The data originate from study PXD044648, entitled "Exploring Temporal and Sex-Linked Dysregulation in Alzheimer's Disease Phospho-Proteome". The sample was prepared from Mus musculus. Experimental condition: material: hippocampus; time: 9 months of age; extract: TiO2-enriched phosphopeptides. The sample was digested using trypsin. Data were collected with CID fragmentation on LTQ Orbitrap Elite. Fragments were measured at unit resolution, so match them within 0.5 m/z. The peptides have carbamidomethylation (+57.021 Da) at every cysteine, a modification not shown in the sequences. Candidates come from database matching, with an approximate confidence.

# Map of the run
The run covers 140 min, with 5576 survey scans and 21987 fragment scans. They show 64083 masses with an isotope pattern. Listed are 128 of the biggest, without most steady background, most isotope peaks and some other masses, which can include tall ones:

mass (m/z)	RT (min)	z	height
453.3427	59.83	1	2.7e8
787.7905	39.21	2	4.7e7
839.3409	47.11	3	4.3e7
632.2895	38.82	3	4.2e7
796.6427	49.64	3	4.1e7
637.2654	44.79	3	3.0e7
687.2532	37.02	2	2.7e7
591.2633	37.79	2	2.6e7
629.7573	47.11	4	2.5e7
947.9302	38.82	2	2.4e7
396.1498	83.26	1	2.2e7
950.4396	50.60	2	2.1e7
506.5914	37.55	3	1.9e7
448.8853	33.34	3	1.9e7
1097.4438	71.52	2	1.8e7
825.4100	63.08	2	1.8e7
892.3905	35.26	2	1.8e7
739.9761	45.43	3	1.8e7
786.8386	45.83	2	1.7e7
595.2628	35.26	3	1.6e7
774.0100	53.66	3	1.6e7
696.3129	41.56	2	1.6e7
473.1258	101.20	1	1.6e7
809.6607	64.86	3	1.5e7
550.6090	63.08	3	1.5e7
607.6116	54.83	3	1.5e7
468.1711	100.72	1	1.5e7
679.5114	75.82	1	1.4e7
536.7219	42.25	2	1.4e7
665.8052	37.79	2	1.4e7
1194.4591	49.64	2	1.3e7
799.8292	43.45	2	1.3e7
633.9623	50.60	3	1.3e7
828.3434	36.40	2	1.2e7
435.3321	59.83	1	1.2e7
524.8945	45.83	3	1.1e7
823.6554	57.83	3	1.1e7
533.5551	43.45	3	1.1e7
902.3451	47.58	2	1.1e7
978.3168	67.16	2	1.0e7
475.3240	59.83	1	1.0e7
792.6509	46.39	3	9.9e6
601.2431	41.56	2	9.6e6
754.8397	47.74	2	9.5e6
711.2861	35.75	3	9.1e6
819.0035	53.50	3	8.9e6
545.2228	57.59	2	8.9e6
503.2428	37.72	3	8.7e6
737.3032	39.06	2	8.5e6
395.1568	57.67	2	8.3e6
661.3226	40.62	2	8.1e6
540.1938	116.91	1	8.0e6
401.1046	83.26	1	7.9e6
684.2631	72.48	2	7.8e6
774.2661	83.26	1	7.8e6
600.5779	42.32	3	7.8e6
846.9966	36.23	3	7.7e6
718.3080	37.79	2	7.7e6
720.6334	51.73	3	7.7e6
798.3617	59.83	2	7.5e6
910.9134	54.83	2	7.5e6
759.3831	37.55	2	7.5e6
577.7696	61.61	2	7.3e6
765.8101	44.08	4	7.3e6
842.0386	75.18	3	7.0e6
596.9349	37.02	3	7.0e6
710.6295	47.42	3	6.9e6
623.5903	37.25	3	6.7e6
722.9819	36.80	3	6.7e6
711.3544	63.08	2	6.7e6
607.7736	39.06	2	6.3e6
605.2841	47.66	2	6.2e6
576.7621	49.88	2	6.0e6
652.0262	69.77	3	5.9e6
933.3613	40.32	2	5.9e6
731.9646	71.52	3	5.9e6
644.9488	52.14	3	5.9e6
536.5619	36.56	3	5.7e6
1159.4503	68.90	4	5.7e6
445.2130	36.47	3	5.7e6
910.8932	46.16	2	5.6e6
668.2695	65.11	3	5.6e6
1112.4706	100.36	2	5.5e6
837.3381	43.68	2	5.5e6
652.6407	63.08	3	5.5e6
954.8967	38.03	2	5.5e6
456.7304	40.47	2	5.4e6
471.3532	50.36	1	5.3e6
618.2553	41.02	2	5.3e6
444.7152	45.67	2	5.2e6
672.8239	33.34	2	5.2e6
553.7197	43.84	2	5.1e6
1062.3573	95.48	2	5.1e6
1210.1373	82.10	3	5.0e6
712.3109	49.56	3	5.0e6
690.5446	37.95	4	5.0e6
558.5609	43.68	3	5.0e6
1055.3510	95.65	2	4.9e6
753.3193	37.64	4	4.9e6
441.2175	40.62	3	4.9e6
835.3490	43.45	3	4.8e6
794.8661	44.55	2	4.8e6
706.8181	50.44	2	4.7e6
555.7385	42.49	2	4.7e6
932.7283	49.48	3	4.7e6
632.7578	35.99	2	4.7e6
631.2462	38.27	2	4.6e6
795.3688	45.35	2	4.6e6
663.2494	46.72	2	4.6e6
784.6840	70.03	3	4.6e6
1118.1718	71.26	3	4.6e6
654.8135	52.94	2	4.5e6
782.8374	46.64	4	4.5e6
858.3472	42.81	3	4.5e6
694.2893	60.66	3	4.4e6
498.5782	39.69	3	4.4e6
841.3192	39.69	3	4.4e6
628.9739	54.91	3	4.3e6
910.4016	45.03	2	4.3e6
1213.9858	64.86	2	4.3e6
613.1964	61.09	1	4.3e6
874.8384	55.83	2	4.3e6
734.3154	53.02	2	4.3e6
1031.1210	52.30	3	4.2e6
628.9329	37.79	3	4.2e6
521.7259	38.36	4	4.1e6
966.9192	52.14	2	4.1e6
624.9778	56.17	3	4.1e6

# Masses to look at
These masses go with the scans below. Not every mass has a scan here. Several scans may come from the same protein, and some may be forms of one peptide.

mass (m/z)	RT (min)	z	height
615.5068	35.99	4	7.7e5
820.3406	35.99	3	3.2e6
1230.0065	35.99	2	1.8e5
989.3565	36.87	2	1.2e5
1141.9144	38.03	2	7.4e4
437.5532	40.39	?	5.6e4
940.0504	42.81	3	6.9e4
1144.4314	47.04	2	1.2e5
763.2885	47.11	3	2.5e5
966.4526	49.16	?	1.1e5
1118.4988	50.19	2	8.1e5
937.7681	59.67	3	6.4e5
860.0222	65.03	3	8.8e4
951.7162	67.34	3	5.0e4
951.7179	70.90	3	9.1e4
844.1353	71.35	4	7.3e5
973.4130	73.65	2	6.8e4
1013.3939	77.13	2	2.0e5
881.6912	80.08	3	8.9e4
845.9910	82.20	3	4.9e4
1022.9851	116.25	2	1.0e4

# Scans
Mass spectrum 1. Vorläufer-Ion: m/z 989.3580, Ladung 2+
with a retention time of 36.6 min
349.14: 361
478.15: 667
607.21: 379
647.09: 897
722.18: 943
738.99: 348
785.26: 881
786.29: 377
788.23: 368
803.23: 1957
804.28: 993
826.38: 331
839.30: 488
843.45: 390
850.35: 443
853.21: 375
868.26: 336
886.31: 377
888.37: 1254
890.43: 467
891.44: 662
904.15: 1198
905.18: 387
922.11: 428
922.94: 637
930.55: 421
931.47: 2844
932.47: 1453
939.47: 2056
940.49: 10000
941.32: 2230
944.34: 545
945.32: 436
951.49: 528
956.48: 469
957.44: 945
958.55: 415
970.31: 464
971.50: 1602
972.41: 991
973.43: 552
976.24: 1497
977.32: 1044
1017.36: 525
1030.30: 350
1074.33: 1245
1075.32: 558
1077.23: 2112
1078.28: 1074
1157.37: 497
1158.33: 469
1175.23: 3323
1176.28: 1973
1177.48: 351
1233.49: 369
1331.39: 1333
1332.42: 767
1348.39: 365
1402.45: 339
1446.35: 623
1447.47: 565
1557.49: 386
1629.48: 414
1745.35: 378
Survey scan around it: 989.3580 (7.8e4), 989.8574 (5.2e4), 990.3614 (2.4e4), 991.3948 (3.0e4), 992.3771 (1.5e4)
Possible identities:
1. SDAEEDGVTGS[Phospho]QDEEDSK | 0.99
From: Calnexin (Canx, P35564)
Annotation:
349.14: 361 (y3)
478.15: 667 (y4)
607.21: 379 (y5)
647.09: 897 (b6)
722.18: 943 (y6)
738.99: 348 (none)
785.26: 881 (b8-H2O)
786.29: 377 (b8-H2O isotope)
788.23: 368 (y14++)
803.23: 1957 (b8)
804.28: 993 (b8 isotope)
826.38: 331 (none)
839.30: 488 (y16-H3PO4++)
843.45: 390 (none)
850.35: 443 (y7)
853.21: 375 (none)
868.26: 336 (none)
886.31: 377 (b9-H2O)
888.37: 1254 (y16++)
890.43: 467 (none)
891.44: 662 (none)
904.15: 1198 (b9)
905.18: 387 (b9 isotope)
922.11: 428 (none)
922.94: 637 (none)
930.55: 421 (none)
931.47: 2844 (none)
932.47: 1453 (none)
939.47: 2056 (none)
940.49: 10000 (precursor-H3PO4++)
941.32: 2230 (none)
944.34: 545 (none)
945.32: 436 (none)
951.49: 528 (none)
956.48: 469 (none)
957.44: 945 (none)
958.55: 415 (none)
970.31: 464 (none)
971.50: 1602 (none)
972.41: 991 (none)
973.43: 552 (none)
976.24: 1497 (y9-H3PO4)
977.32: 1044 (y9-H3PO4 isotope)
1017.36: 525 (y8)
1030.30: 350 (b11-H3PO4)
1074.33: 1245 (y9)
1075.32: 558 (y9 isotope)
1077.23: 2112 (y10-H3PO4)
1078.28: 1074 (y10-H3PO4 isotope)
1157.37: 497 (y10-H2O)
1158.33: 469 (none)
1175.23: 3323 (y10)
1176.28: 1973 (y10 isotope)
1177.48: 351 (none)
1233.49: 369 (y12-H3PO4)
1331.39: 1333 (y12)
1332.42: 767 (y12 isotope)
1348.39: 365 (y13-H3PO4)
1402.45: 339 (b14-H3PO4)
1446.35: 623 (y13)
1447.47: 565 (y13 isotope)
1557.49: 386 (y14-H2O)
1629.48: 414 (b15)
1745.35: 378 (none)

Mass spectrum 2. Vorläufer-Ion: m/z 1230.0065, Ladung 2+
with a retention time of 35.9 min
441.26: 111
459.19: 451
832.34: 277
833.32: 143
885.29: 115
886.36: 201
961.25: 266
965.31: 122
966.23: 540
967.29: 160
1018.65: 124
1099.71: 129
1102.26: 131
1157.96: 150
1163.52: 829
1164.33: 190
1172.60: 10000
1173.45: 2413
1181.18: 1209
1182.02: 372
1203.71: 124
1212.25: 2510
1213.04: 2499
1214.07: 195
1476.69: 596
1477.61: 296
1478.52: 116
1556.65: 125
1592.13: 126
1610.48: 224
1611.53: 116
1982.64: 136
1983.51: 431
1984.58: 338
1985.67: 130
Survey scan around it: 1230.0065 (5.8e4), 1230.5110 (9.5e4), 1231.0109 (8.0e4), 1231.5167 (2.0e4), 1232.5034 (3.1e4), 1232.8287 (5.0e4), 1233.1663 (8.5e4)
Possible identities:
1. QKS[Phospho]DAEEDGVTGSQDEEDSKPK | 0.85
From: Calnexin (Canx, P35564)
Annotation:
441.26: 111 (b4-H3PO4)
459.19: 451 (y4)
832.34: 277 (y7)
833.32: 143 (y7 isotope)
885.29: 115 (b8-H3PO4)
886.36: 201 (none)
961.25: 266 (y18++)
965.31: 122 (b8-H2O)
966.23: 540 (b8-NH3)
967.29: 160 (b8-NH3 isotope)
1018.65: 124 (none)
1099.71: 129 (none)
1102.26: 131 (none)
1157.96: 150 (none)
1163.52: 829 (none)
1164.33: 190 (none)
1172.60: 10000 (none)
1173.45: 2413 (none)
1181.18: 1209 (precursor-H3PO4++)
1182.02: 372 (none)
1203.71: 124 (none)
1212.25: 2510 (a11)
1213.04: 2499 (none)
1214.07: 195 (none)
1476.69: 596 (y14)
1477.61: 296 (y14 isotope)
1478.52: 116 (none)
1556.65: 125 (none)
1592.13: 126 (none)
1610.48: 224 (b15-NH3)
1611.53: 116 (b15-NH3 isotope)
1982.64: 136 (b18-H2O)
1983.51: 431 (b18-NH3)
1984.58: 338 (b18-NH3 isotope)
1985.67: 130 (none)

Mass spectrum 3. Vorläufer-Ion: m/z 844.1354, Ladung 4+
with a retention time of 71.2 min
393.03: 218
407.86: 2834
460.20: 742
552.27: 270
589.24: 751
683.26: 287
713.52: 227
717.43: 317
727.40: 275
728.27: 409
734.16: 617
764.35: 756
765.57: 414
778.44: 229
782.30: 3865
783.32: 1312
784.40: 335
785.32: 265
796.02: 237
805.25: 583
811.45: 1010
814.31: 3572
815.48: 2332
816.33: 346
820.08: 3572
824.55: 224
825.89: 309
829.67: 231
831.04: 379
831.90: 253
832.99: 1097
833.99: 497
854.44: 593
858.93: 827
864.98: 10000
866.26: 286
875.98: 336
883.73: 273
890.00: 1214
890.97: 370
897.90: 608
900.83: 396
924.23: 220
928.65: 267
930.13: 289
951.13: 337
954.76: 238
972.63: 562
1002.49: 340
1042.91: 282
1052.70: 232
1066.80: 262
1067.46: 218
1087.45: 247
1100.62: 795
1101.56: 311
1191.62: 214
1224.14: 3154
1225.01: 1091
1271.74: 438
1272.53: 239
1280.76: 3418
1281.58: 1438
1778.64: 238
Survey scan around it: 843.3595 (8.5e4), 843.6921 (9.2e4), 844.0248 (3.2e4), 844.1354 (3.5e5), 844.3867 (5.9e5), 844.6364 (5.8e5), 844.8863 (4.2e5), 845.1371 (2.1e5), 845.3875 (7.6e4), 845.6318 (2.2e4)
Possible identities:
1. SPPDQSAVPNT[Phospho]PPST[Phospho]PVKLEEDLPQEPTSR | 0.65
2. SPPDQSAVPNT[Phospho]PPS[Phospho]TPVKLEEDLPQEPTSR | 0.15
The peaks do not settle the modification site.
From: Alpha-adducin (Add1, Q9QYC0), if the peptide is right
Annotation for the first candidate:
393.03: 218 (none)
407.86: 2834 (y7++)
460.20: 742 (y4)
552.27: 270 (none)
589.24: 751 (y5)
683.26: 287 (b7)
713.52: 227 (none)
717.43: 317 (y6)
727.40: 275 (none)
728.27: 409 (none)
734.16: 617 (none)
764.35: 756 (b8-H2O)
765.57: 414 (none)
778.44: 229 (none)
782.30: 3865 (b8)
783.32: 1312 (b8 isotope)
784.40: 335 (none)
785.32: 265 (none)
796.02: 237 (none)
805.25: 583 (none)
811.45: 1010 (none)
814.31: 3572 (y7)
815.48: 2332 (y7 isotope)
816.33: 346 (none)
820.08: 3572 (precursor-H3PO4++++)
824.55: 224 (none)
825.89: 309 (none)
829.67: 231 (none)
831.04: 379 (none)
831.90: 253 (none)
832.99: 1097 (none)
833.99: 497 (none)
854.44: 593 (none)
858.93: 827 (none)
864.98: 10000 (y22+++)
866.26: 286 (none)
875.98: 336 (none)
883.73: 273 (none)
890.00: 1214 (none)
890.97: 370 (none)
897.90: 608 (none)
900.83: 396 (none)
924.23: 220 (none)
928.65: 267 (none)
930.13: 289 (none)
951.13: 337 (none)
954.76: 238 (none)
972.63: 562 (none)
1002.49: 340 (none)
1042.91: 282 (none)
1052.70: 232 (none)
1066.80: 262 (none)
1067.46: 218 (none)
1087.45: 247 (none)
1100.62: 795 (y19++)
1101.56: 311 (none)
1191.62: 214 (none)
1224.14: 3154 (b22++)
1225.01: 1091 (none)
1271.74: 438 (none)
1272.53: 239 (none)
1280.76: 3418 (b23++)
1281.58: 1438 (none)
1778.64: 238 (none)

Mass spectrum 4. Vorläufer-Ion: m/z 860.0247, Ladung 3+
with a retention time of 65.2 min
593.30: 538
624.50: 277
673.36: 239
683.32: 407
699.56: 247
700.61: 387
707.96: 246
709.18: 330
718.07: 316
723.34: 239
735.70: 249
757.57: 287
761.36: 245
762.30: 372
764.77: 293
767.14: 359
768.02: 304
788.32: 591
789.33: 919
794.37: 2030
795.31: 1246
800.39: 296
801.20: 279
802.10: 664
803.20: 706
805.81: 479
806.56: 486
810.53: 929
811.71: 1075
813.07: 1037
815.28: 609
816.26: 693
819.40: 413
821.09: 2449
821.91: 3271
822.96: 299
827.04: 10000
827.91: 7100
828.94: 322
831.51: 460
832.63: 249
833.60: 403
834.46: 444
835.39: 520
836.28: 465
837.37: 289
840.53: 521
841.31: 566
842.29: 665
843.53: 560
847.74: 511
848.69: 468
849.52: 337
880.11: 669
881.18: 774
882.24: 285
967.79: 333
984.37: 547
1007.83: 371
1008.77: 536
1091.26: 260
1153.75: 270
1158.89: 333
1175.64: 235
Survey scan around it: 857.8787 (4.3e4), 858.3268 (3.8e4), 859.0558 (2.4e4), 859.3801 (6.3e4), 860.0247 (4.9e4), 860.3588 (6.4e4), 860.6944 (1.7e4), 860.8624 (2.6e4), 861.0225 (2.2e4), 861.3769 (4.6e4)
Possible identities:
1. RDS[Phospho]LTS[Phospho]PEDELGAEVGDEAGDKK | 0.55
2. RDSLT[Phospho]S[Phospho]PEDELGAEVGDEAGDKK | 0.25
3. RDS[Phospho]LT[Phospho]SPEDELGAEVGDEAGDKK | 0.10
The peaks do not settle the modification site.
From: Protein FAM171A2 (Fam171a2, A2A699)
Annotation for the first candidate:
593.30: 538 (none)
624.50: 277 (none)
673.36: 239 (none)
683.32: 407 (none)
699.56: 247 (none)
700.61: 387 (none)
707.96: 246 (none)
709.18: 330 (none)
718.07: 316 (none)
723.34: 239 (none)
735.70: 249 (none)
757.57: 287 (none)
761.36: 245 (none)
762.30: 372 (y7)
764.77: 293 (none)
767.14: 359 (none)
768.02: 304 (none)
788.32: 591 (none)
789.33: 919 (none)
794.37: 2030 (none)
795.31: 1246 (none)
800.39: 296 (none)
801.20: 279 (none)
802.10: 664 (none)
803.20: 706 (none)
805.81: 479 (none)
806.56: 486 (none)
810.53: 929 (none)
811.71: 1075 (b22+++)
813.07: 1037 (none)
815.28: 609 (none)
816.26: 693 (none)
819.40: 413 (none)
821.09: 2449 (none)
821.91: 3271 (b14-H2O++)
822.96: 299 (none)
827.04: 10000 (precursor-H3PO4+++)
827.91: 7100 (none)
828.94: 322 (none)
831.51: 460 (none)
832.63: 249 (none)
833.60: 403 (none)
834.46: 444 (none)
835.39: 520 (none)
836.28: 465 (none)
837.37: 289 (none)
840.53: 521 (none)
841.31: 566 (none)
842.29: 665 (none)
843.53: 560 (none)
847.74: 511 (none)
848.69: 468 (none)
849.52: 337 (none)
880.11: 669 (none)
881.18: 774 (none)
882.24: 285 (none)
967.79: 333 (none)
984.37: 547 (none)
1007.83: 371 (none)
1008.77: 536 (none)
1091.26: 260 (none)
1153.75: 270 (none)
1158.89: 333 (none)
1175.64: 235 (y12)

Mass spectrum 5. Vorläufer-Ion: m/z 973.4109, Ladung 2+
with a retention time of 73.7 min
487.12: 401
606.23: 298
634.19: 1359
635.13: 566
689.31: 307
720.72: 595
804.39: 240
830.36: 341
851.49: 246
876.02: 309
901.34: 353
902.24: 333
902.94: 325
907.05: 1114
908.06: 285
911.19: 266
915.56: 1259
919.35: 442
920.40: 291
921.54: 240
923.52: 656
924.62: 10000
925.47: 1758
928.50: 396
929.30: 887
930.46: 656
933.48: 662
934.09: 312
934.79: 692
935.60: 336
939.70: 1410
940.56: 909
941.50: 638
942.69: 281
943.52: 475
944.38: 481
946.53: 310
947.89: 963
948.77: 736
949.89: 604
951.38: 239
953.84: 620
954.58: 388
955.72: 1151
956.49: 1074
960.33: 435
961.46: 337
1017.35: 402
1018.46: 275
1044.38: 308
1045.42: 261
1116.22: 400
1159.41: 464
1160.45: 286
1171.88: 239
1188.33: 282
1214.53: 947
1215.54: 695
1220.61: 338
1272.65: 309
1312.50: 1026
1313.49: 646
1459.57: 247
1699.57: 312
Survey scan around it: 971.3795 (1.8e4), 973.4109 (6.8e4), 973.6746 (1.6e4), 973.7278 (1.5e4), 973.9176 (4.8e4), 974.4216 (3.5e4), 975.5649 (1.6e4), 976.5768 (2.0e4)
Possible identities:
1. GHYEFPVVDDLS[Phospho]SGDTK | 0.45
2. GHYEFPVVDDLSS[Phospho]GDTK | 0.40
3. GHYEFPVVDDLSSGDT[Phospho]K | 0.10
The peaks do not settle the modification site.
From: UPF0606 protein KIAA1549 (Kiaa1549, Q68FD9)
Annotation for the first candidate:
487.12: 401 (b4)
606.23: 298 (a5)
634.19: 1359 (b5)
635.13: 566 (b5 isotope)
689.31: 307 (y7-H3PO4)
720.72: 595 (none)
804.39: 240 (y8-H3PO4)
830.36: 341 (b7)
851.49: 246 (b16-H3PO4++)
876.02: 309 (none)
901.34: 353 (none)
902.24: 333 (none)
902.94: 325 (none)
907.05: 1114 (none)
908.06: 285 (none)
911.19: 266 (none)
915.56: 1259 (none)
919.35: 442 (y9-H3PO4)
920.40: 291 (y9-H3PO4 isotope)
921.54: 240 (none)
923.52: 656 (none)
924.62: 10000 (precursor-H3PO4++)
925.47: 1758 (none)
928.50: 396 (none)
929.30: 887 (b8)
930.46: 656 (b8 isotope)
933.48: 662 (none)
934.09: 312 (none)
934.79: 692 (none)
935.60: 336 (none)
939.70: 1410 (none)
940.56: 909 (none)
941.50: 638 (none)
942.69: 281 (none)
943.52: 475 (none)
944.38: 481 (none)
946.53: 310 (none)
947.89: 963 (none)
948.77: 736 (none)
949.89: 604 (none)
951.38: 239 (none)
953.84: 620 (none)
954.58: 388 (none)
955.72: 1151 (none)
956.49: 1074 (none)
960.33: 435 (none)
961.46: 337 (none)
1017.35: 402 (y9)
1018.46: 275 (none)
1044.38: 308 (b9)
1045.42: 261 (b9 isotope)
1116.22: 400 (none)
1159.41: 464 (b10)
1160.45: 286 (b10 isotope)
1171.88: 239 (none)
1188.33: 282 (none)
1214.53: 947 (y12-H3PO4)
1215.54: 695 (none)
1220.61: 338 (none)
1272.65: 309 (b11)
1312.50: 1026 (y12)
1313.49: 646 (y12 isotope)
1459.57: 247 (y13)
1699.57: 312 (none)

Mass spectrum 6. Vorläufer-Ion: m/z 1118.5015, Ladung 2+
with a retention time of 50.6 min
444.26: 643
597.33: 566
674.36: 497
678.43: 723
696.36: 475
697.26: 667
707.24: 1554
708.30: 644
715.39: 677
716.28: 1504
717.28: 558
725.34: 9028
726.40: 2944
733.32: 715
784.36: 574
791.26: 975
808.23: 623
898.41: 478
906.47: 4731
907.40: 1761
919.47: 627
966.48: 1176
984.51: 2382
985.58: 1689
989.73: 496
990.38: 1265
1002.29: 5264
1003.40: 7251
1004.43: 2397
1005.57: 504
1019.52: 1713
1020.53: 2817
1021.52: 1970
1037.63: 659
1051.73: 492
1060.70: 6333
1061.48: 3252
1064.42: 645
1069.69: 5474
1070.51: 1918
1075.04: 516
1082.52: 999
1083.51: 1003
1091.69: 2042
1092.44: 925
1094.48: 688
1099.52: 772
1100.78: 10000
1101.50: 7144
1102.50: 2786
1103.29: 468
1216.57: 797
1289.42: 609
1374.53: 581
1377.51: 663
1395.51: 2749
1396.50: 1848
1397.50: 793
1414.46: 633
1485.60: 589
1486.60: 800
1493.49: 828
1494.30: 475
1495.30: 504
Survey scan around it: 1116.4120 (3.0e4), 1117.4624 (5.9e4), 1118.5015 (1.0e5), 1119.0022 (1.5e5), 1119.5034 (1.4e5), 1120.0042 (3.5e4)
Possible identities:
1. EKS[Phospho]PPDQSAVPNT[Phospho]PPSTPVK | 0.75
2. EKS[Phospho]PPDQS[Phospho]AVPNTPPSTPVK | 0.10
The peaks do not settle the modification site.
From: Alpha-adducin (Add1, Q9QYC0)
Annotation for the first candidate:
444.26: 643 (y4)
597.33: 566 (none)
674.36: 497 (none)
678.43: 723 (none)
696.36: 475 (none)
697.26: 667 (none)
707.24: 1554 (none)
708.30: 644 (none)
715.39: 677 (none)
716.28: 1504 (b6-H2O)
717.28: 558 (none)
725.34: 9028 (y7)
726.40: 2944 (y7 isotope)
733.32: 715 (none)
784.36: 574 (none)
791.26: 975 (none)
808.23: 623 (none)
898.41: 478 (b17-H3PO4++)
906.47: 4731 (y8)
907.40: 1761 (y8 isotope)
919.47: 627 (none)
966.48: 1176 (none)
984.51: 2382 (none)
985.58: 1689 (none)
989.73: 496 (none)
990.38: 1265 (y18++)
1002.29: 5264 (b9-H2O)
1003.40: 7251 (b9-NH3)
1004.43: 2397 (b9-NH3 isotope)
1005.57: 504 (none)
1019.52: 1713 (y10-H3PO4)
1020.53: 2817 (y9 or b9)
1021.52: 1970 (none)
1037.63: 659 (none)
1051.73: 492 (none)
1060.70: 6333 (none)
1061.48: 3252 (none)
1064.42: 645 (none)
1069.69: 5474 (precursor-H3PO4++)
1070.51: 1918 (none)
1075.04: 516 (none)
1082.52: 999 (none)
1083.51: 1003 (none)
1091.69: 2042 (none)
1092.44: 925 (none)
1094.48: 688 (none)
1099.52: 772 (y10-H2O)
1100.78: 10000 (none)
1101.50: 7144 (b10-H2O)
1102.50: 2786 (none)
1103.29: 468 (none)
1216.57: 797 (none)
1289.42: 609 (none)
1374.53: 581 (none)
1377.51: 663 (none)
1395.51: 2749 (none)
1396.50: 1848 (none)
1397.50: 793 (none)
1414.46: 633 (none)
1485.60: 589 (y14-NH3)
1486.60: 800 (none)
1493.49: 828 (b13-H2O)
1494.30: 475 (b13-H2O isotope)
1495.30: 504 (none)

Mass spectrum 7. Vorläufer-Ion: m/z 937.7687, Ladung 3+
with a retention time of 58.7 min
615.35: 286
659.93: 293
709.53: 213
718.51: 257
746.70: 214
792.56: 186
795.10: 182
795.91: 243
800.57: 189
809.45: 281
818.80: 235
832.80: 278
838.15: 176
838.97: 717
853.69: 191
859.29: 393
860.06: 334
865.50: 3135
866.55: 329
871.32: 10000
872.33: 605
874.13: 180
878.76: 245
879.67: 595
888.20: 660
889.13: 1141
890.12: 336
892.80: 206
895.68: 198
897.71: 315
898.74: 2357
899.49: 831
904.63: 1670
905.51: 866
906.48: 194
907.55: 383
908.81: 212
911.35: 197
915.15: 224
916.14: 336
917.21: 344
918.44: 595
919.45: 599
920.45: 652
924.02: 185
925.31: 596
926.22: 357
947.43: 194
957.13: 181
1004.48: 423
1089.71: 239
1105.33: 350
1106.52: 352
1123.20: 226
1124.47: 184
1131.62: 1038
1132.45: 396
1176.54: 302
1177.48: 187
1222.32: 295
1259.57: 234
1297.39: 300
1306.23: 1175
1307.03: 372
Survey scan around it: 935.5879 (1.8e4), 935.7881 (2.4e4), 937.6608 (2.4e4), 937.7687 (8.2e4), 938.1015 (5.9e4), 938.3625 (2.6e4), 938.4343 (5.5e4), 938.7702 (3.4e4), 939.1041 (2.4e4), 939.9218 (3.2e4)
Possible identities:
1. TVPAT[Phospho]PPRTGS[Phospho]PLTVATGNDQAATEAK | 0.55
2. TVPAT[Phospho]PPRTGSPLT[Phospho]VATGNDQAATEAK | 0.10
3. T[Phospho]VPATPPRTGS[Phospho]PLTVATGNDQAATEAK | 0.05
The peaks do not settle the modification site.
From: SH3-containing GRB2-like protein 3-interacting protein 1 (Sgip1, Q8VD37), if the peptide is right
Annotation for the first candidate:
615.35: 286 (none)
659.93: 293 (none)
709.53: 213 (none)
718.51: 257 (none)
746.70: 214 (none)
792.56: 186 (none)
795.10: 182 (none)
795.91: 243 (none)
800.57: 189 (none)
809.45: 281 (none)
818.80: 235 (none)
832.80: 278 (none)
838.15: 176 (none)
838.97: 717 (none)
853.69: 191 (none)
859.29: 393 (none)
860.06: 334 (none)
865.50: 3135 (none)
866.55: 329 (none)
871.32: 10000 (y25+++)
872.33: 605 (none)
874.13: 180 (none)
878.76: 245 (none)
879.67: 595 (none)
888.20: 660 (none)
889.13: 1141 (none)
890.12: 336 (none)
892.80: 206 (none)
895.68: 198 (none)
897.71: 315 (none)
898.74: 2357 (none)
899.49: 831 (none)
904.63: 1670 (b17++)
905.51: 866 (none)
906.48: 194 (none)
907.55: 383 (y19-H3PO4++)
908.81: 212 (none)
911.35: 197 (none)
915.15: 224 (none)
916.14: 336 (none)
917.21: 344 (none)
918.44: 595 (none)
919.45: 599 (none)
920.45: 652 (none)
924.02: 185 (none)
925.31: 596 (none)
926.22: 357 (none)
947.43: 194 (none)
957.13: 181 (none)
1004.48: 423 (y10)
1089.71: 239 (none)
1105.33: 350 (none)
1106.52: 352 (none)
1123.20: 226 (none)
1124.47: 184 (none)
1131.62: 1038 (y22++)
1132.45: 396 (none)
1176.54: 302 (y12)
1177.48: 187 (y12 isotope)
1222.32: 295 (none)
1259.57: 234 (none)
1297.39: 300 (none)
1306.23: 1175 (y25++)
1307.03: 372 (none)

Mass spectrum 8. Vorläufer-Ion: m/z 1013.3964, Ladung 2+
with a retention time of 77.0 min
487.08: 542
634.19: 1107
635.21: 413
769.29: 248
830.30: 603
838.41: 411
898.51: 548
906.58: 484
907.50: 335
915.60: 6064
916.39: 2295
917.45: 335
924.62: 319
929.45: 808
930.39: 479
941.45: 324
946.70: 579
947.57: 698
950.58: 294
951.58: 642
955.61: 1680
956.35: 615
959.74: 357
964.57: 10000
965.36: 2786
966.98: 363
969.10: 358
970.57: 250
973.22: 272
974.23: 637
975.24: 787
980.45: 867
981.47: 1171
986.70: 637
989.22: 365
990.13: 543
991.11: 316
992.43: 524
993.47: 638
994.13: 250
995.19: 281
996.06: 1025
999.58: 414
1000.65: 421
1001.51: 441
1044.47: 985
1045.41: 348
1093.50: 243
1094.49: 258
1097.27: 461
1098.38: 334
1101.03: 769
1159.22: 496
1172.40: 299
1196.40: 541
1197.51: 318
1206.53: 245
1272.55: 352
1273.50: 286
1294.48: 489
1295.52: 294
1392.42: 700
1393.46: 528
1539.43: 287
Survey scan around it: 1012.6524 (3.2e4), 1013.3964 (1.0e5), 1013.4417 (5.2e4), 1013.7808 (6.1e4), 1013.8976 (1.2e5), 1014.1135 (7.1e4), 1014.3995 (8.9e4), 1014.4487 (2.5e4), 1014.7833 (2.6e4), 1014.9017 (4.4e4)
Possible identities:
1. GHYEFPVVDDLS[Phospho]S[Phospho]GDTK | 0.50
2. GHYEFPVVDDLS[Phospho]SGDT[Phospho]K | 0.25
3. GHYEFPVVDDLSS[Phospho]GDT[Phospho]K | 0.20
The peaks do not settle the modification site.
From: UPF0606 protein KIAA1549 (Kiaa1549, Q68FD9)
Annotation for the first candidate:
487.08: 542 (b4)
634.19: 1107 (b5)
635.21: 413 (b5 isotope)
769.29: 248 (y7-H3PO4)
830.30: 603 (b7)
838.41: 411 (none)
898.51: 548 (none)
906.58: 484 (none)
907.50: 335 (none)
915.60: 6064 (none)
916.39: 2295 (none)
917.45: 335 (none)
924.62: 319 (none)
929.45: 808 (b8)
930.39: 479 (b8 isotope)
941.45: 324 (none)
946.70: 579 (none)
947.57: 698 (none)
950.58: 294 (none)
951.58: 642 (none)
955.61: 1680 (none)
956.35: 615 (none)
959.74: 357 (none)
964.57: 10000 (precursor-H3PO4++)
965.36: 2786 (none)
966.98: 363 (none)
969.10: 358 (none)
970.57: 250 (none)
973.22: 272 (none)
974.23: 637 (none)
975.24: 787 (none)
980.45: 867 (none)
981.47: 1171 (none)
986.70: 637 (none)
989.22: 365 (none)
990.13: 543 (none)
991.11: 316 (none)
992.43: 524 (none)
993.47: 638 (none)
994.13: 250 (none)
995.19: 281 (none)
996.06: 1025 (none)
999.58: 414 (none)
1000.65: 421 (none)
1001.51: 441 (none)
1044.47: 985 (b9)
1045.41: 348 (b9 isotope)
1093.50: 243 (none)
1094.49: 258 (none)
1097.27: 461 (y9)
1098.38: 334 (none)
1101.03: 769 (none)
1159.22: 496 (none)
1172.40: 299 (none)
1196.40: 541 (y10)
1197.51: 318 (none)
1206.53: 245 (none)
1272.55: 352 (b11)
1273.50: 286 (b11 isotope)
1294.48: 489 (y12-H3PO4)
1295.52: 294 (none)
1392.42: 700 (y12)
1393.46: 528 (y12 isotope)
1539.43: 287 (none)

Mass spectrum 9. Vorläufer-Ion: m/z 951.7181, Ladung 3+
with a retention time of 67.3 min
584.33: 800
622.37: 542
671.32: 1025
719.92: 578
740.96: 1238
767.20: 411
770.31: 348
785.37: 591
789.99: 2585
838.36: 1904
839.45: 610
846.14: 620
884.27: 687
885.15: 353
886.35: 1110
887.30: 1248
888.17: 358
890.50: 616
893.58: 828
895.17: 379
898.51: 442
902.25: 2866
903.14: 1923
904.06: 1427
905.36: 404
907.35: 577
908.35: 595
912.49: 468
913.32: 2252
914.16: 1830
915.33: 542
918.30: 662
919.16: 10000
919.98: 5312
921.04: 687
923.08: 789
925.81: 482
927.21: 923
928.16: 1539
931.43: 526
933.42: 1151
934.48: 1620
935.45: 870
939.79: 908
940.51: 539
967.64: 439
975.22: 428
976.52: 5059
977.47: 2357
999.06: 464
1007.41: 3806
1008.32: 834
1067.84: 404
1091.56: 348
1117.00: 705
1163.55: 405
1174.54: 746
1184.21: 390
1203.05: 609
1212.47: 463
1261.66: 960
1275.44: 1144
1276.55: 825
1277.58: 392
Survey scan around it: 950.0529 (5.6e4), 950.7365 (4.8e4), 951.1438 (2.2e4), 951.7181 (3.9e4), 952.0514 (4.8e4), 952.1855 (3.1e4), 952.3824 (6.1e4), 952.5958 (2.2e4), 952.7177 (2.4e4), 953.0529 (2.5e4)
Possible identities:
1. GPPEGSETM[Oxidation]PYIDES[Phospho]PTMS[Phospho]PQLSAR | 0.80
2. GPPEGSETM[Oxidation]PYIDES[Phospho]PTMSPQLS[Phospho]AR | 0.05
The peaks do not settle the modification site.
From: Active breakpoint cluster region-related protein (Abr, Q5SSL4)
Annotation for the first candidate:
584.33: 800 (none)
622.37: 542 (none)
671.32: 1025 (y6)
719.92: 578 (none)
740.96: 1238 (y13-H3PO4++)
767.20: 411 (none)
770.31: 348 (none)
785.37: 591 (none)
789.99: 2585 (y13++)
838.36: 1904 (y7)
839.45: 610 (y7 isotope)
846.14: 620 (none)
884.27: 687 (b9-H2O)
885.15: 353 (b9-H2O isotope)
886.35: 1110 (none)
887.30: 1248 (none)
888.17: 358 (none)
890.50: 616 (none)
893.58: 828 (none)
895.17: 379 (none)
898.51: 442 (none)
902.25: 2866 (b9)
903.14: 1923 (b9 isotope)
904.06: 1427 (none)
905.36: 404 (none)
907.35: 577 (none)
908.35: 595 (none)
912.49: 468 (none)
913.32: 2252 (none)
914.16: 1830 (none)
915.33: 542 (none)
918.30: 662 (none)
919.16: 10000 (precursor-H3PO4+++)
919.98: 5312 (none)
921.04: 687 (none)
923.08: 789 (none)
925.81: 482 (none)
927.21: 923 (none)
928.16: 1539 (y15++)
931.43: 526 (none)
933.42: 1151 (none)
934.48: 1620 (none)
935.45: 870 (none)
939.79: 908 (none)
940.51: 539 (none)
967.64: 439 (none)
975.22: 428 (none)
976.52: 5059 (y16++)
977.47: 2357 (none)
999.06: 464 (none)
1007.41: 3806 (none)
1008.32: 834 (none)
1067.84: 404 (none)
1091.56: 348 (none)
1117.00: 705 (none)
1163.55: 405 (none)
1174.54: 746 (none)
1184.21: 390 (none)
1203.05: 609 (none)
1212.47: 463 (none)
1261.66: 960 (none)
1275.44: 1144 (b12)
1276.55: 825 (b12 isotope)
1277.58: 392 (none)

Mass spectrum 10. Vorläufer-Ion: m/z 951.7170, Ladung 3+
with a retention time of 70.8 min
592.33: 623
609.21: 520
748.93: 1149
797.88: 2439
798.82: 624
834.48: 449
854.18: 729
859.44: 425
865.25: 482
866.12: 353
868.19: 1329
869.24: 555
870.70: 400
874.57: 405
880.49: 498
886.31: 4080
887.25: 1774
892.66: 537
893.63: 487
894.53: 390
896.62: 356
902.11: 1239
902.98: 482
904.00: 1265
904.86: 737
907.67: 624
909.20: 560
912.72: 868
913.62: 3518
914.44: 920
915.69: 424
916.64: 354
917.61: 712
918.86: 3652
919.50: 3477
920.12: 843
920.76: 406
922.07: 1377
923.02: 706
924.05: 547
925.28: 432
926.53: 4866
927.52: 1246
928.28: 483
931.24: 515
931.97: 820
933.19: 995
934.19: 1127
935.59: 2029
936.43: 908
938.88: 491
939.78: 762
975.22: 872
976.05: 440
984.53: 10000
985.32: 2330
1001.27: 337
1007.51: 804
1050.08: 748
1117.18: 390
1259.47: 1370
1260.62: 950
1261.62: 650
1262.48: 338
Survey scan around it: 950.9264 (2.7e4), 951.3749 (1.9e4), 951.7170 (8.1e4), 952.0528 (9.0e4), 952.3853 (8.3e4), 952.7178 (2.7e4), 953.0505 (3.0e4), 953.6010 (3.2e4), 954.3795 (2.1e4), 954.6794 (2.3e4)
Possible identities:
1. GPPEGSETMPYIDES[Phospho]PTM[Oxidation]S[Phospho]PQLSAR | 0.65
2. GPPEGSETMPYIDES[Phospho]PTM[Oxidation]SPQLS[Phospho]AR | 0.20
The peaks do not settle the modification site.
From: Active breakpoint cluster region-related protein (Abr, Q5SSL4)
Annotation for the first candidate:
592.33: 623 (none)
609.21: 520 (none)
748.93: 1149 (y13-H3PO4++)
797.88: 2439 (y13++)
798.82: 624 (none)
834.48: 449 (none)
854.18: 729 (none)
859.44: 425 (none)
865.25: 482 (none)
866.12: 353 (none)
868.19: 1329 (b9-H2O)
869.24: 555 (b9-H2O isotope)
870.70: 400 (none)
874.57: 405 (none)
880.49: 498 (none)
886.31: 4080 (b9)
887.25: 1774 (b9 isotope)
892.66: 537 (none)
893.63: 487 (none)
894.53: 390 (none)
896.62: 356 (none)
902.11: 1239 (none)
902.98: 482 (none)
904.00: 1265 (none)
904.86: 737 (none)
907.67: 624 (none)
909.20: 560 (none)
912.72: 868 (none)
913.62: 3518 (none)
914.44: 920 (none)
915.69: 424 (none)
916.64: 354 (none)
917.61: 712 (none)
918.86: 3652 (precursor-H3PO4+++)
919.50: 3477 (none)
920.12: 843 (none)
920.76: 406 (none)
922.07: 1377 (none)
923.02: 706 (none)
924.05: 547 (none)
925.28: 432 (none)
926.53: 4866 (none)
927.52: 1246 (none)
928.28: 483 (none)
931.24: 515 (none)
931.97: 820 (none)
933.19: 995 (none)
934.19: 1127 (none)
935.59: 2029 (none)
936.43: 908 (none)
938.88: 491 (none)
939.78: 762 (none)
975.22: 872 (none)
976.05: 440 (none)
984.53: 10000 (y16++)
985.32: 2330 (none)
1001.27: 337 (none)
1007.51: 804 (none)
1050.08: 748 (y17++)
1117.18: 390 (none)
1259.47: 1370 (b12)
1260.62: 950 (b12 isotope)
1261.62: 650 (none)
1262.48: 338 (none)

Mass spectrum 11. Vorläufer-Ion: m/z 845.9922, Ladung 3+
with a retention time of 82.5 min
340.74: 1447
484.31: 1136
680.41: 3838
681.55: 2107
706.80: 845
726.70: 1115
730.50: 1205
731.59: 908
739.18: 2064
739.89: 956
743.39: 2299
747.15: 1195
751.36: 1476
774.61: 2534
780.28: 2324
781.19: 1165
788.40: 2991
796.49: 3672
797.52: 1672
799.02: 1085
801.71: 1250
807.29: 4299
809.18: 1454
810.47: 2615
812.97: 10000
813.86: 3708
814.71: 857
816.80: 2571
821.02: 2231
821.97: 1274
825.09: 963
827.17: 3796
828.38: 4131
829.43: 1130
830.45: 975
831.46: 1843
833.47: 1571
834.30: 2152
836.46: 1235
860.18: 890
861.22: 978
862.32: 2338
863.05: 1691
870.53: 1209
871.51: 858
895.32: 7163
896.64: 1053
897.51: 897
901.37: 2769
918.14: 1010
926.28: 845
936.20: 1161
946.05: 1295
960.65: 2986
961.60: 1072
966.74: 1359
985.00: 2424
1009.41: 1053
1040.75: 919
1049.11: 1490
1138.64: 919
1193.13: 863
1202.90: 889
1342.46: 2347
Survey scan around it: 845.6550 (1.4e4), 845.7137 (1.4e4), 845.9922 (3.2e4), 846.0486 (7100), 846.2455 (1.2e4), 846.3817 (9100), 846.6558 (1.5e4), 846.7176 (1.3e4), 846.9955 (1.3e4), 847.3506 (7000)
Possible identities: not identified

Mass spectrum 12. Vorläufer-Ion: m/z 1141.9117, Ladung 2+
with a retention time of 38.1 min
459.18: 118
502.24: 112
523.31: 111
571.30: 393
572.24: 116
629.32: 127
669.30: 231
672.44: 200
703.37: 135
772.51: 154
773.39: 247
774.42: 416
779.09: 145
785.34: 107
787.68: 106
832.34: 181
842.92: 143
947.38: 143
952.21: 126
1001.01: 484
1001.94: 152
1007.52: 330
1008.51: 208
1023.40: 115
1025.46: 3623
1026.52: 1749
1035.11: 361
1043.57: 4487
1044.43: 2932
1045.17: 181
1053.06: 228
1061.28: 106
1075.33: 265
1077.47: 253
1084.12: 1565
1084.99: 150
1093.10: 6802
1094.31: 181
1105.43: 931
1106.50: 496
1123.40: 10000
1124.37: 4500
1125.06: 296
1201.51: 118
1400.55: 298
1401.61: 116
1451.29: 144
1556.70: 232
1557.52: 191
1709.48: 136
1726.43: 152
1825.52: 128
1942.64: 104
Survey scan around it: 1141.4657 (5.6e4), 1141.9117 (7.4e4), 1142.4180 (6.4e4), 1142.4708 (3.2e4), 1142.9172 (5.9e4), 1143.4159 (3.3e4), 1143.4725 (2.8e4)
Possible identities:
1. S[Phospho]DAEEDGVTGS[Phospho]QDEEDSKPK | 0.60
2. S[Phospho]DAEEDGVT[Phospho]GSQDEEDSKPK | 0.35
The peaks do not settle the modification site.
From: Calnexin (Canx, P35564)
Annotation for the first candidate:
459.18: 118 (none)
502.24: 112 (none)
523.31: 111 (none)
571.30: 393 (none)
572.24: 116 (none)
629.32: 127 (b6-H3PO4)
669.30: 231 (none)
672.44: 200 (none)
703.37: 135 (y6)
772.51: 154 (none)
773.39: 247 (none)
774.42: 416 (none)
779.09: 145 (none)
785.34: 107 (b8-H3PO4)
787.68: 106 (none)
832.34: 181 (none)
842.92: 143 (none)
947.38: 143 (y8)
952.21: 126 (none)
1001.01: 484 (y18++)
1001.94: 152 (none)
1007.52: 330 (none)
1008.51: 208 (none)
1023.40: 115 (none)
1025.46: 3623 (none)
1026.52: 1749 (none)
1035.11: 361 (none)
1043.57: 4487 (none)
1044.43: 2932 (none)
1045.17: 181 (none)
1053.06: 228 (none)
1061.28: 106 (none)
1075.33: 265 (y9)
1077.47: 253 (none)
1084.12: 1565 (none)
1084.99: 150 (none)
1093.10: 6802 (precursor-H3PO4++)
1094.31: 181 (none)
1105.43: 931 (none)
1106.50: 496 (none)
1123.40: 10000 (none)
1124.37: 4500 (none)
1125.06: 296 (none)
1201.51: 118 (y11-H3PO4)
1400.55: 298 (y12)
1401.61: 116 (y13-H3PO4)
1451.29: 144 (none)
1556.70: 232 (y14)
1557.52: 191 (y14 isotope)
1709.48: 136 (b15)
1726.43: 152 (b16-H3PO4)
1825.52: 128 (none)
1942.64: 104 (none)

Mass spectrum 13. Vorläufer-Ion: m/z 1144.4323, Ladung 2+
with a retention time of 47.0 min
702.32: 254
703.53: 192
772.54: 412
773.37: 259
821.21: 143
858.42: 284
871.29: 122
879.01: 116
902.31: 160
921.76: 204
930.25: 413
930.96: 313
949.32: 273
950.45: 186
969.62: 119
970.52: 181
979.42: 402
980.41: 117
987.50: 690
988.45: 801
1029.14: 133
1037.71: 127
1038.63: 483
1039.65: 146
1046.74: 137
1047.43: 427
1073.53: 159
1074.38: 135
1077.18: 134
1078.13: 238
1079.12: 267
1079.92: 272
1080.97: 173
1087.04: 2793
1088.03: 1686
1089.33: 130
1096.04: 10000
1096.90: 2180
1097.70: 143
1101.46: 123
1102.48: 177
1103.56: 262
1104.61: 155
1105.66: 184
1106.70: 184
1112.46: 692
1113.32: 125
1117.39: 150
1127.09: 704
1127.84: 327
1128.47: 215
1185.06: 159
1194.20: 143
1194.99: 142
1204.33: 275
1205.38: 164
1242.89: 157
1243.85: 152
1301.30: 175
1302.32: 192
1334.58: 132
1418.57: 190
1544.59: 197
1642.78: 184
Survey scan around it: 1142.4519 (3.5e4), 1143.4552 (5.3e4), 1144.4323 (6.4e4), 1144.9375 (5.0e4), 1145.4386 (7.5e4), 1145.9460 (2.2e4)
Possible identities:
1. DTDAEDGS[Phospho]EADDERPAWNSK | 0.98
From: Sodium-dependent neutral amino acid transporter B(0)AT2 (Slc6a15, Q8BG16)
Annotation:
702.32: 254 (y6)
703.53: 192 (none)
772.54: 412 (y14-H3PO4++)
773.37: 259 (none)
821.21: 143 (none)
858.42: 284 (y7)
871.29: 122 (none)
879.01: 116 (none)
902.31: 160 (b9-H3PO4)
921.76: 204 (b17-H3PO4++)
930.25: 413 (none)
930.96: 313 (none)
949.32: 273 (none)
950.45: 186 (none)
969.62: 119 (none)
970.52: 181 (none)
979.42: 402 (none)
980.41: 117 (none)
987.50: 690 (y8)
988.45: 801 (none)
1029.14: 133 (none)
1037.71: 127 (none)
1038.63: 483 (none)
1039.65: 146 (none)
1046.74: 137 (none)
1047.43: 427 (none)
1073.53: 159 (none)
1074.38: 135 (none)
1077.18: 134 (none)
1078.13: 238 (none)
1079.12: 267 (none)
1079.92: 272 (none)
1080.97: 173 (none)
1087.04: 2793 (y19++)
1088.03: 1686 (none)
1089.33: 130 (none)
1096.04: 10000 (none)
1096.90: 2180 (none)
1097.70: 143 (none)
1101.46: 123 (none)
1102.48: 177 (none)
1103.56: 262 (none)
1104.61: 155 (none)
1105.66: 184 (none)
1106.70: 184 (none)
1112.46: 692 (none)
1113.32: 125 (none)
1117.39: 150 (none)
1127.09: 704 (none)
1127.84: 327 (none)
1128.47: 215 (none)
1185.06: 159 (none)
1194.20: 143 (none)
1194.99: 142 (none)
1204.33: 275 (none)
1205.38: 164 (none)
1242.89: 157 (none)
1243.85: 152 (none)
1301.30: 175 (none)
1302.32: 192 (none)
1334.58: 132 (none)
1418.57: 190 (none)
1544.59: 197 (none)
1642.78: 184 (none)

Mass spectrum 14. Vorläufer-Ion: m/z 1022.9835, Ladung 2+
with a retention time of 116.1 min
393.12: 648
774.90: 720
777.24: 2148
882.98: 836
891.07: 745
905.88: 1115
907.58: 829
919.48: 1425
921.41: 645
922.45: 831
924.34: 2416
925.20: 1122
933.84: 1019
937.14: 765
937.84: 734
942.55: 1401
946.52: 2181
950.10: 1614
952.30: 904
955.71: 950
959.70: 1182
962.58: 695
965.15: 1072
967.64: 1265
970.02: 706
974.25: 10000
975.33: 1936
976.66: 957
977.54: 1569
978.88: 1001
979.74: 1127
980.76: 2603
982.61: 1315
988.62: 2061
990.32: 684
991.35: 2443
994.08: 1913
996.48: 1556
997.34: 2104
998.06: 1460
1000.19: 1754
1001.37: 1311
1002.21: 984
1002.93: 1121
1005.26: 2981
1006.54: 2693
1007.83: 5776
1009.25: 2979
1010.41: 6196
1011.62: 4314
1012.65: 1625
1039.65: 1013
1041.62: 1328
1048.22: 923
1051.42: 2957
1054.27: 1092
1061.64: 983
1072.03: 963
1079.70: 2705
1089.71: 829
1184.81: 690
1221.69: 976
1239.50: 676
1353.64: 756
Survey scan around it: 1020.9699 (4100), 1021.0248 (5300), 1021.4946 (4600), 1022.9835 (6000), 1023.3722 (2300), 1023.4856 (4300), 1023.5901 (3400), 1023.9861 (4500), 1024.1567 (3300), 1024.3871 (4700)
Possible identities:
1. LPS[Phospho]ISDLDSIFGPVLS[Phospho]PK | 0.65
2. LPSIS[Phospho]DLDSIFGPVLS[Phospho]PK | 0.25
The peaks do not settle the modification site.
From: SH3-containing GRB2-like protein 3-interacting protein 1 (Sgip1, Q8VD37)
Annotation for the first candidate:
393.12: 648 (none)
774.90: 720 (none)
777.24: 2148 (y7)
882.98: 836 (none)
891.07: 745 (none)
905.88: 1115 (none)
907.58: 829 (none)
919.48: 1425 (none)
921.41: 645 (b8)
922.45: 831 (none)
924.34: 2416 (y8)
925.20: 1122 (y8 isotope)
933.84: 1019 (none)
937.14: 765 (none)
937.84: 734 (none)
942.55: 1401 (none)
946.52: 2181 (none)
950.10: 1614 (none)
952.30: 904 (none)
955.71: 950 (none)
959.70: 1182 (none)
962.58: 695 (none)
965.15: 1072 (none)
967.64: 1265 (none)
970.02: 706 (none)
974.25: 10000 (precursor-H3PO4++)
975.33: 1936 (none)
976.66: 957 (none)
977.54: 1569 (none)
978.88: 1001 (none)
979.74: 1127 (none)
980.76: 2603 (none)
982.61: 1315 (none)
988.62: 2061 (none)
990.32: 684 (b9-H2O)
991.35: 2443 (none)
994.08: 1913 (none)
996.48: 1556 (none)
997.34: 2104 (none)
998.06: 1460 (none)
1000.19: 1754 (none)
1001.37: 1311 (none)
1002.21: 984 (none)
1002.93: 1121 (none)
1005.26: 2981 (none)
1006.54: 2693 (none)
1007.83: 5776 (none)
1009.25: 2979 (none)
1010.41: 6196 (none)
1011.62: 4314 (none)
1012.65: 1625 (none)
1039.65: 1013 (none)
1041.62: 1328 (none)
1048.22: 923 (none)
1051.42: 2957 (none)
1054.27: 1092 (none)
1061.64: 983 (none)
1072.03: 963 (none)
1079.70: 2705 (none)
1089.71: 829 (none)
1184.81: 690 (none)
1221.69: 976 (y11-H2O)
1239.50: 676 (y11)
1353.64: 756 (none)

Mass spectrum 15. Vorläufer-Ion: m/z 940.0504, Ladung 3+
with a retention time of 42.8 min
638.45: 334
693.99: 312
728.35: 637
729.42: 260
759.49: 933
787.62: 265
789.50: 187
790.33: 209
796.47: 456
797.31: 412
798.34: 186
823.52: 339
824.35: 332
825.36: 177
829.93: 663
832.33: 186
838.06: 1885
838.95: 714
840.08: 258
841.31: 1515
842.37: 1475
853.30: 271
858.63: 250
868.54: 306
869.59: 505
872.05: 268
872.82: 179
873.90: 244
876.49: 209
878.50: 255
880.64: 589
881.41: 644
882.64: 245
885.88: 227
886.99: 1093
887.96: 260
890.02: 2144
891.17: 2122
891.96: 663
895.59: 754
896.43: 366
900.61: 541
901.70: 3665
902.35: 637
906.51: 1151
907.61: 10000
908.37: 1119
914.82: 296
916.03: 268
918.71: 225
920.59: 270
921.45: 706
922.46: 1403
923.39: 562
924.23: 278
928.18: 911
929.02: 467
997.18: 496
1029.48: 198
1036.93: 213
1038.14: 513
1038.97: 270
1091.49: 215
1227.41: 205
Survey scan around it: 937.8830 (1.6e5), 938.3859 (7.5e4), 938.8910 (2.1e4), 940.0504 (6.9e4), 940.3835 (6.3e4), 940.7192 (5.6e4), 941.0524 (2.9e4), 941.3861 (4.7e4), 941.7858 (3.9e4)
Possible identities:
1. DTDSTGS[Phospho]PDRDGMQPSPHEPPYHSK | 0.40
2. DTDS[Phospho]TGSPDRDGMQPSPHEPPYHSK | 0.20
3. DT[Phospho]DSTGSPDRDGMQPSPHEPPYHSK | 0.10
4. DTDSTGSPDRDGMQPS[Phospho]PHEPPYHSK | 0.10
The peaks do not settle the modification site.
From: SH3-containing GRB2-like protein 3-interacting protein 1 (Sgip1, Q8VD37), if the peptide is right
Annotation for the first candidate:
638.45: 334 (none)
693.99: 312 (none)
728.35: 637 (y6)
729.42: 260 (y6 isotope)
759.49: 933 (none)
787.62: 265 (none)
789.50: 187 (none)
790.33: 209 (none)
796.47: 456 (none)
797.31: 412 (none)
798.34: 186 (none)
823.52: 339 (none)
824.35: 332 (none)
825.36: 177 (none)
829.93: 663 (none)
832.33: 186 (none)
838.06: 1885 (none)
838.95: 714 (none)
840.08: 258 (none)
841.31: 1515 (b8)
842.37: 1475 (none)
853.30: 271 (none)
858.63: 250 (none)
868.54: 306 (none)
869.59: 505 (none)
872.05: 268 (none)
872.82: 179 (none)
873.90: 244 (none)
876.49: 209 (none)
878.50: 255 (none)
880.64: 589 (none)
881.41: 644 (none)
882.64: 245 (none)
885.88: 227 (none)
886.99: 1093 (none)
887.96: 260 (none)
890.02: 2144 (none)
891.17: 2122 (none)
891.96: 663 (none)
895.59: 754 (none)
896.43: 366 (none)
900.61: 541 (none)
901.70: 3665 (y24+++)
902.35: 637 (none)
906.51: 1151 (none)
907.61: 10000 (precursor-H3PO4+++)
908.37: 1119 (none)
914.82: 296 (none)
916.03: 268 (none)
918.71: 225 (none)
920.59: 270 (none)
921.45: 706 (none)
922.46: 1403 (none)
923.39: 562 (none)
924.23: 278 (none)
928.18: 911 (none)
929.02: 467 (none)
997.18: 496 (none)
1029.48: 198 (none)
1036.93: 213 (none)
1038.14: 513 (none)
1038.97: 270 (none)
1091.49: 215 (y9)
1227.41: 205 (b11)

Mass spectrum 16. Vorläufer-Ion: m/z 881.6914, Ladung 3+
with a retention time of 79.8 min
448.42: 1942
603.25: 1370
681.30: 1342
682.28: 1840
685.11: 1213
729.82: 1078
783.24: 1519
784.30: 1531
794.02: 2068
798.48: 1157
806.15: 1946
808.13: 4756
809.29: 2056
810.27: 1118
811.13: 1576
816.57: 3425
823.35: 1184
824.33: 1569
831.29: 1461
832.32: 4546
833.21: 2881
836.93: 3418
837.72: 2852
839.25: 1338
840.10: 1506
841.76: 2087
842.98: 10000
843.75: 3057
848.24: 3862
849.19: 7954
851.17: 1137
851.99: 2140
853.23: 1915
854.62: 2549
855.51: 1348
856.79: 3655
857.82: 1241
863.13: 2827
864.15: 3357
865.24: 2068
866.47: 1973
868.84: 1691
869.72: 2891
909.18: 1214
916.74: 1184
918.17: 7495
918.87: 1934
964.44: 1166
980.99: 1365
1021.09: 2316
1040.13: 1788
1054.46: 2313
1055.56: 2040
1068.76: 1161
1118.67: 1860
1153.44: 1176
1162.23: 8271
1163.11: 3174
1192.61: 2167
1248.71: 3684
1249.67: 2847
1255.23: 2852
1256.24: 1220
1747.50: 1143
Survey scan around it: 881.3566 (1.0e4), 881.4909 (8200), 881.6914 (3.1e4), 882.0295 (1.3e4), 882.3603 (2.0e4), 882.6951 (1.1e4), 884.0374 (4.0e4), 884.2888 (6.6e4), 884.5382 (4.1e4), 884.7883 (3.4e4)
Possible identities:
1. RPDYAPMESS[Phospho]DEEDEEFQFIK picked at isotope +1 | 0.60
2. RPDYAPMES[Phospho]SDEEDEEFQFIK picked at isotope +1 | 0.35
The peaks do not settle the modification site.
From: Microfibrillar-associated protein 1A (Mfap1a, C0HKD8)
Annotation for the first candidate:
448.42: 1942 (none)
603.25: 1370 (b5)
681.30: 1342 (none)
682.28: 1840 (y5 or b6-H2O)
685.11: 1213 (none)
729.82: 1078 (b12++)
783.24: 1519 (none)
784.30: 1531 (none)
794.02: 2068 (none)
798.48: 1157 (y12++)
806.15: 1946 (none)
808.13: 4756 (none)
809.29: 2056 (none)
810.27: 1118 (none)
811.13: 1576 (none)
816.57: 3425 (none)
823.35: 1184 (none)
824.33: 1569 (none)
831.29: 1461 (b7)
832.32: 4546 (none)
833.21: 2881 (none)
836.93: 3418 (none)
837.72: 2852 (none)
839.25: 1338 (none)
840.10: 1506 (none)
841.76: 2087 (y13++)
842.98: 10000 (b14-H2O++)
843.75: 3057 (none)
848.24: 3862 (none)
849.19: 7954 (precursor-H3PO4+++)
851.17: 1137 (none)
851.99: 2140 (b14++)
853.23: 1915 (none)
854.62: 2549 (none)
855.51: 1348 (none)
856.79: 3655 (none)
857.82: 1241 (none)
863.13: 2827 (none)
864.15: 3357 (none)
865.24: 2068 (none)
866.47: 1973 (none)
868.84: 1691 (none)
869.72: 2891 (none)
909.18: 1214 (none)
916.74: 1184 (b15++)
918.17: 7495 (none)
918.87: 1934 (none)
964.44: 1166 (none)
980.99: 1365 (b16++)
1021.09: 2316 (none)
1040.13: 1788 (none)
1054.46: 2313 (b17++)
1055.56: 2040 (none)
1068.76: 1161 (none)
1118.67: 1860 (b18++)
1153.44: 1176 (none)
1162.23: 8271 (none)
1163.11: 3174 (none)
1192.61: 2167 (none)
1248.71: 3684 (b20++)
1249.67: 2847 (none)
1255.23: 2852 (none)
1256.24: 1220 (none)
1747.50: 1143 (none)

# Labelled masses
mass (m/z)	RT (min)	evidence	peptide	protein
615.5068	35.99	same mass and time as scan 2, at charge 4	QKS[Phospho]DAEEDGVTGSQDEEDSKPK	Canx
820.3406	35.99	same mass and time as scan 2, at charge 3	QKS[Phospho]DAEEDGVTGSQDEEDSKPK	Canx
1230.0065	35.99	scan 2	QKS[Phospho]DAEEDGVTGSQDEEDSKPK	Canx
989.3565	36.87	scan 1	SDAEEDGVTGS[Phospho]QDEEDSK	Canx
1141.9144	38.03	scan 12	S[Phospho]DAEEDGVTGS[Phospho]QDEEDSKPK (site uncertain)	Canx
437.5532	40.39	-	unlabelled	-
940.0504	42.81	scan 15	DTDSTGS[Phospho]PDRDGMQPSPHEPPYHSK (only a guess)	Sgip1, if the peptide is right
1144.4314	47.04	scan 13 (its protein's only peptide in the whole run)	DTDAEDGS[Phospho]EADDERPAWNSK	Slc6a15 (rests on one peptide)
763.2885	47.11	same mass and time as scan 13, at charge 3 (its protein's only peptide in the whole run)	DTDAEDGS[Phospho]EADDERPAWNSK	Slc6a15 (rests on one peptide)
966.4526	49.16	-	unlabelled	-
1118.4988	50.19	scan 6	EKS[Phospho]PPDQSAVPNT[Phospho]PPSTPVK (site uncertain)	Add1
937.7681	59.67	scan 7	TVPAT[Phospho]PPRTGS[Phospho]PLTVATGNDQAATEAK (uncertain)	Sgip1, if the peptide is right
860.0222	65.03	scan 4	RDS[Phospho]LTS[Phospho]PEDELGAEVGDEAGDKK (site uncertain)	Fam171a2
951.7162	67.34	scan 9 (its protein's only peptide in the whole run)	GPPEGSETM[Oxidation]PYIDES[Phospho]PTMS[Phospho]PQLSAR (site uncertain)	Abr (rests on one peptide)
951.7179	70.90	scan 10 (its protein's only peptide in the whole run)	GPPEGSETMPYIDES[Phospho]PTM[Oxidation]S[Phospho]PQLSAR (site uncertain)	Abr (rests on one peptide)
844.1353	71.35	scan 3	SPPDQSAVPNT[Phospho]PPST[Phospho]PVKLEEDLPQEPTSR (uncertain)	Add1, if the peptide is right
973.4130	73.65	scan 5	GHYEFPVVDDLS[Phospho]SGDTK (site uncertain)	Kiaa1549
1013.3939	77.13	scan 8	GHYEFPVVDDLS[Phospho]S[Phospho]GDTK (site uncertain)	Kiaa1549
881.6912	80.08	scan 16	RPDYAPMESS[Phospho]DEEDEEFQFIK picked at isotope +1 (site uncertain)	Mfap1a
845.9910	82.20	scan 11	unlabelled	-
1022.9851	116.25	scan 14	LPS[Phospho]ISDLDSIFGPVLS[Phospho]PK (site uncertain)	Sgip1

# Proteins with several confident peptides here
- Scans 1, 2 and 12: 3 peptides of Calnexin (Canx, P35564). These scans cover residues 551-572 of its 591 residues.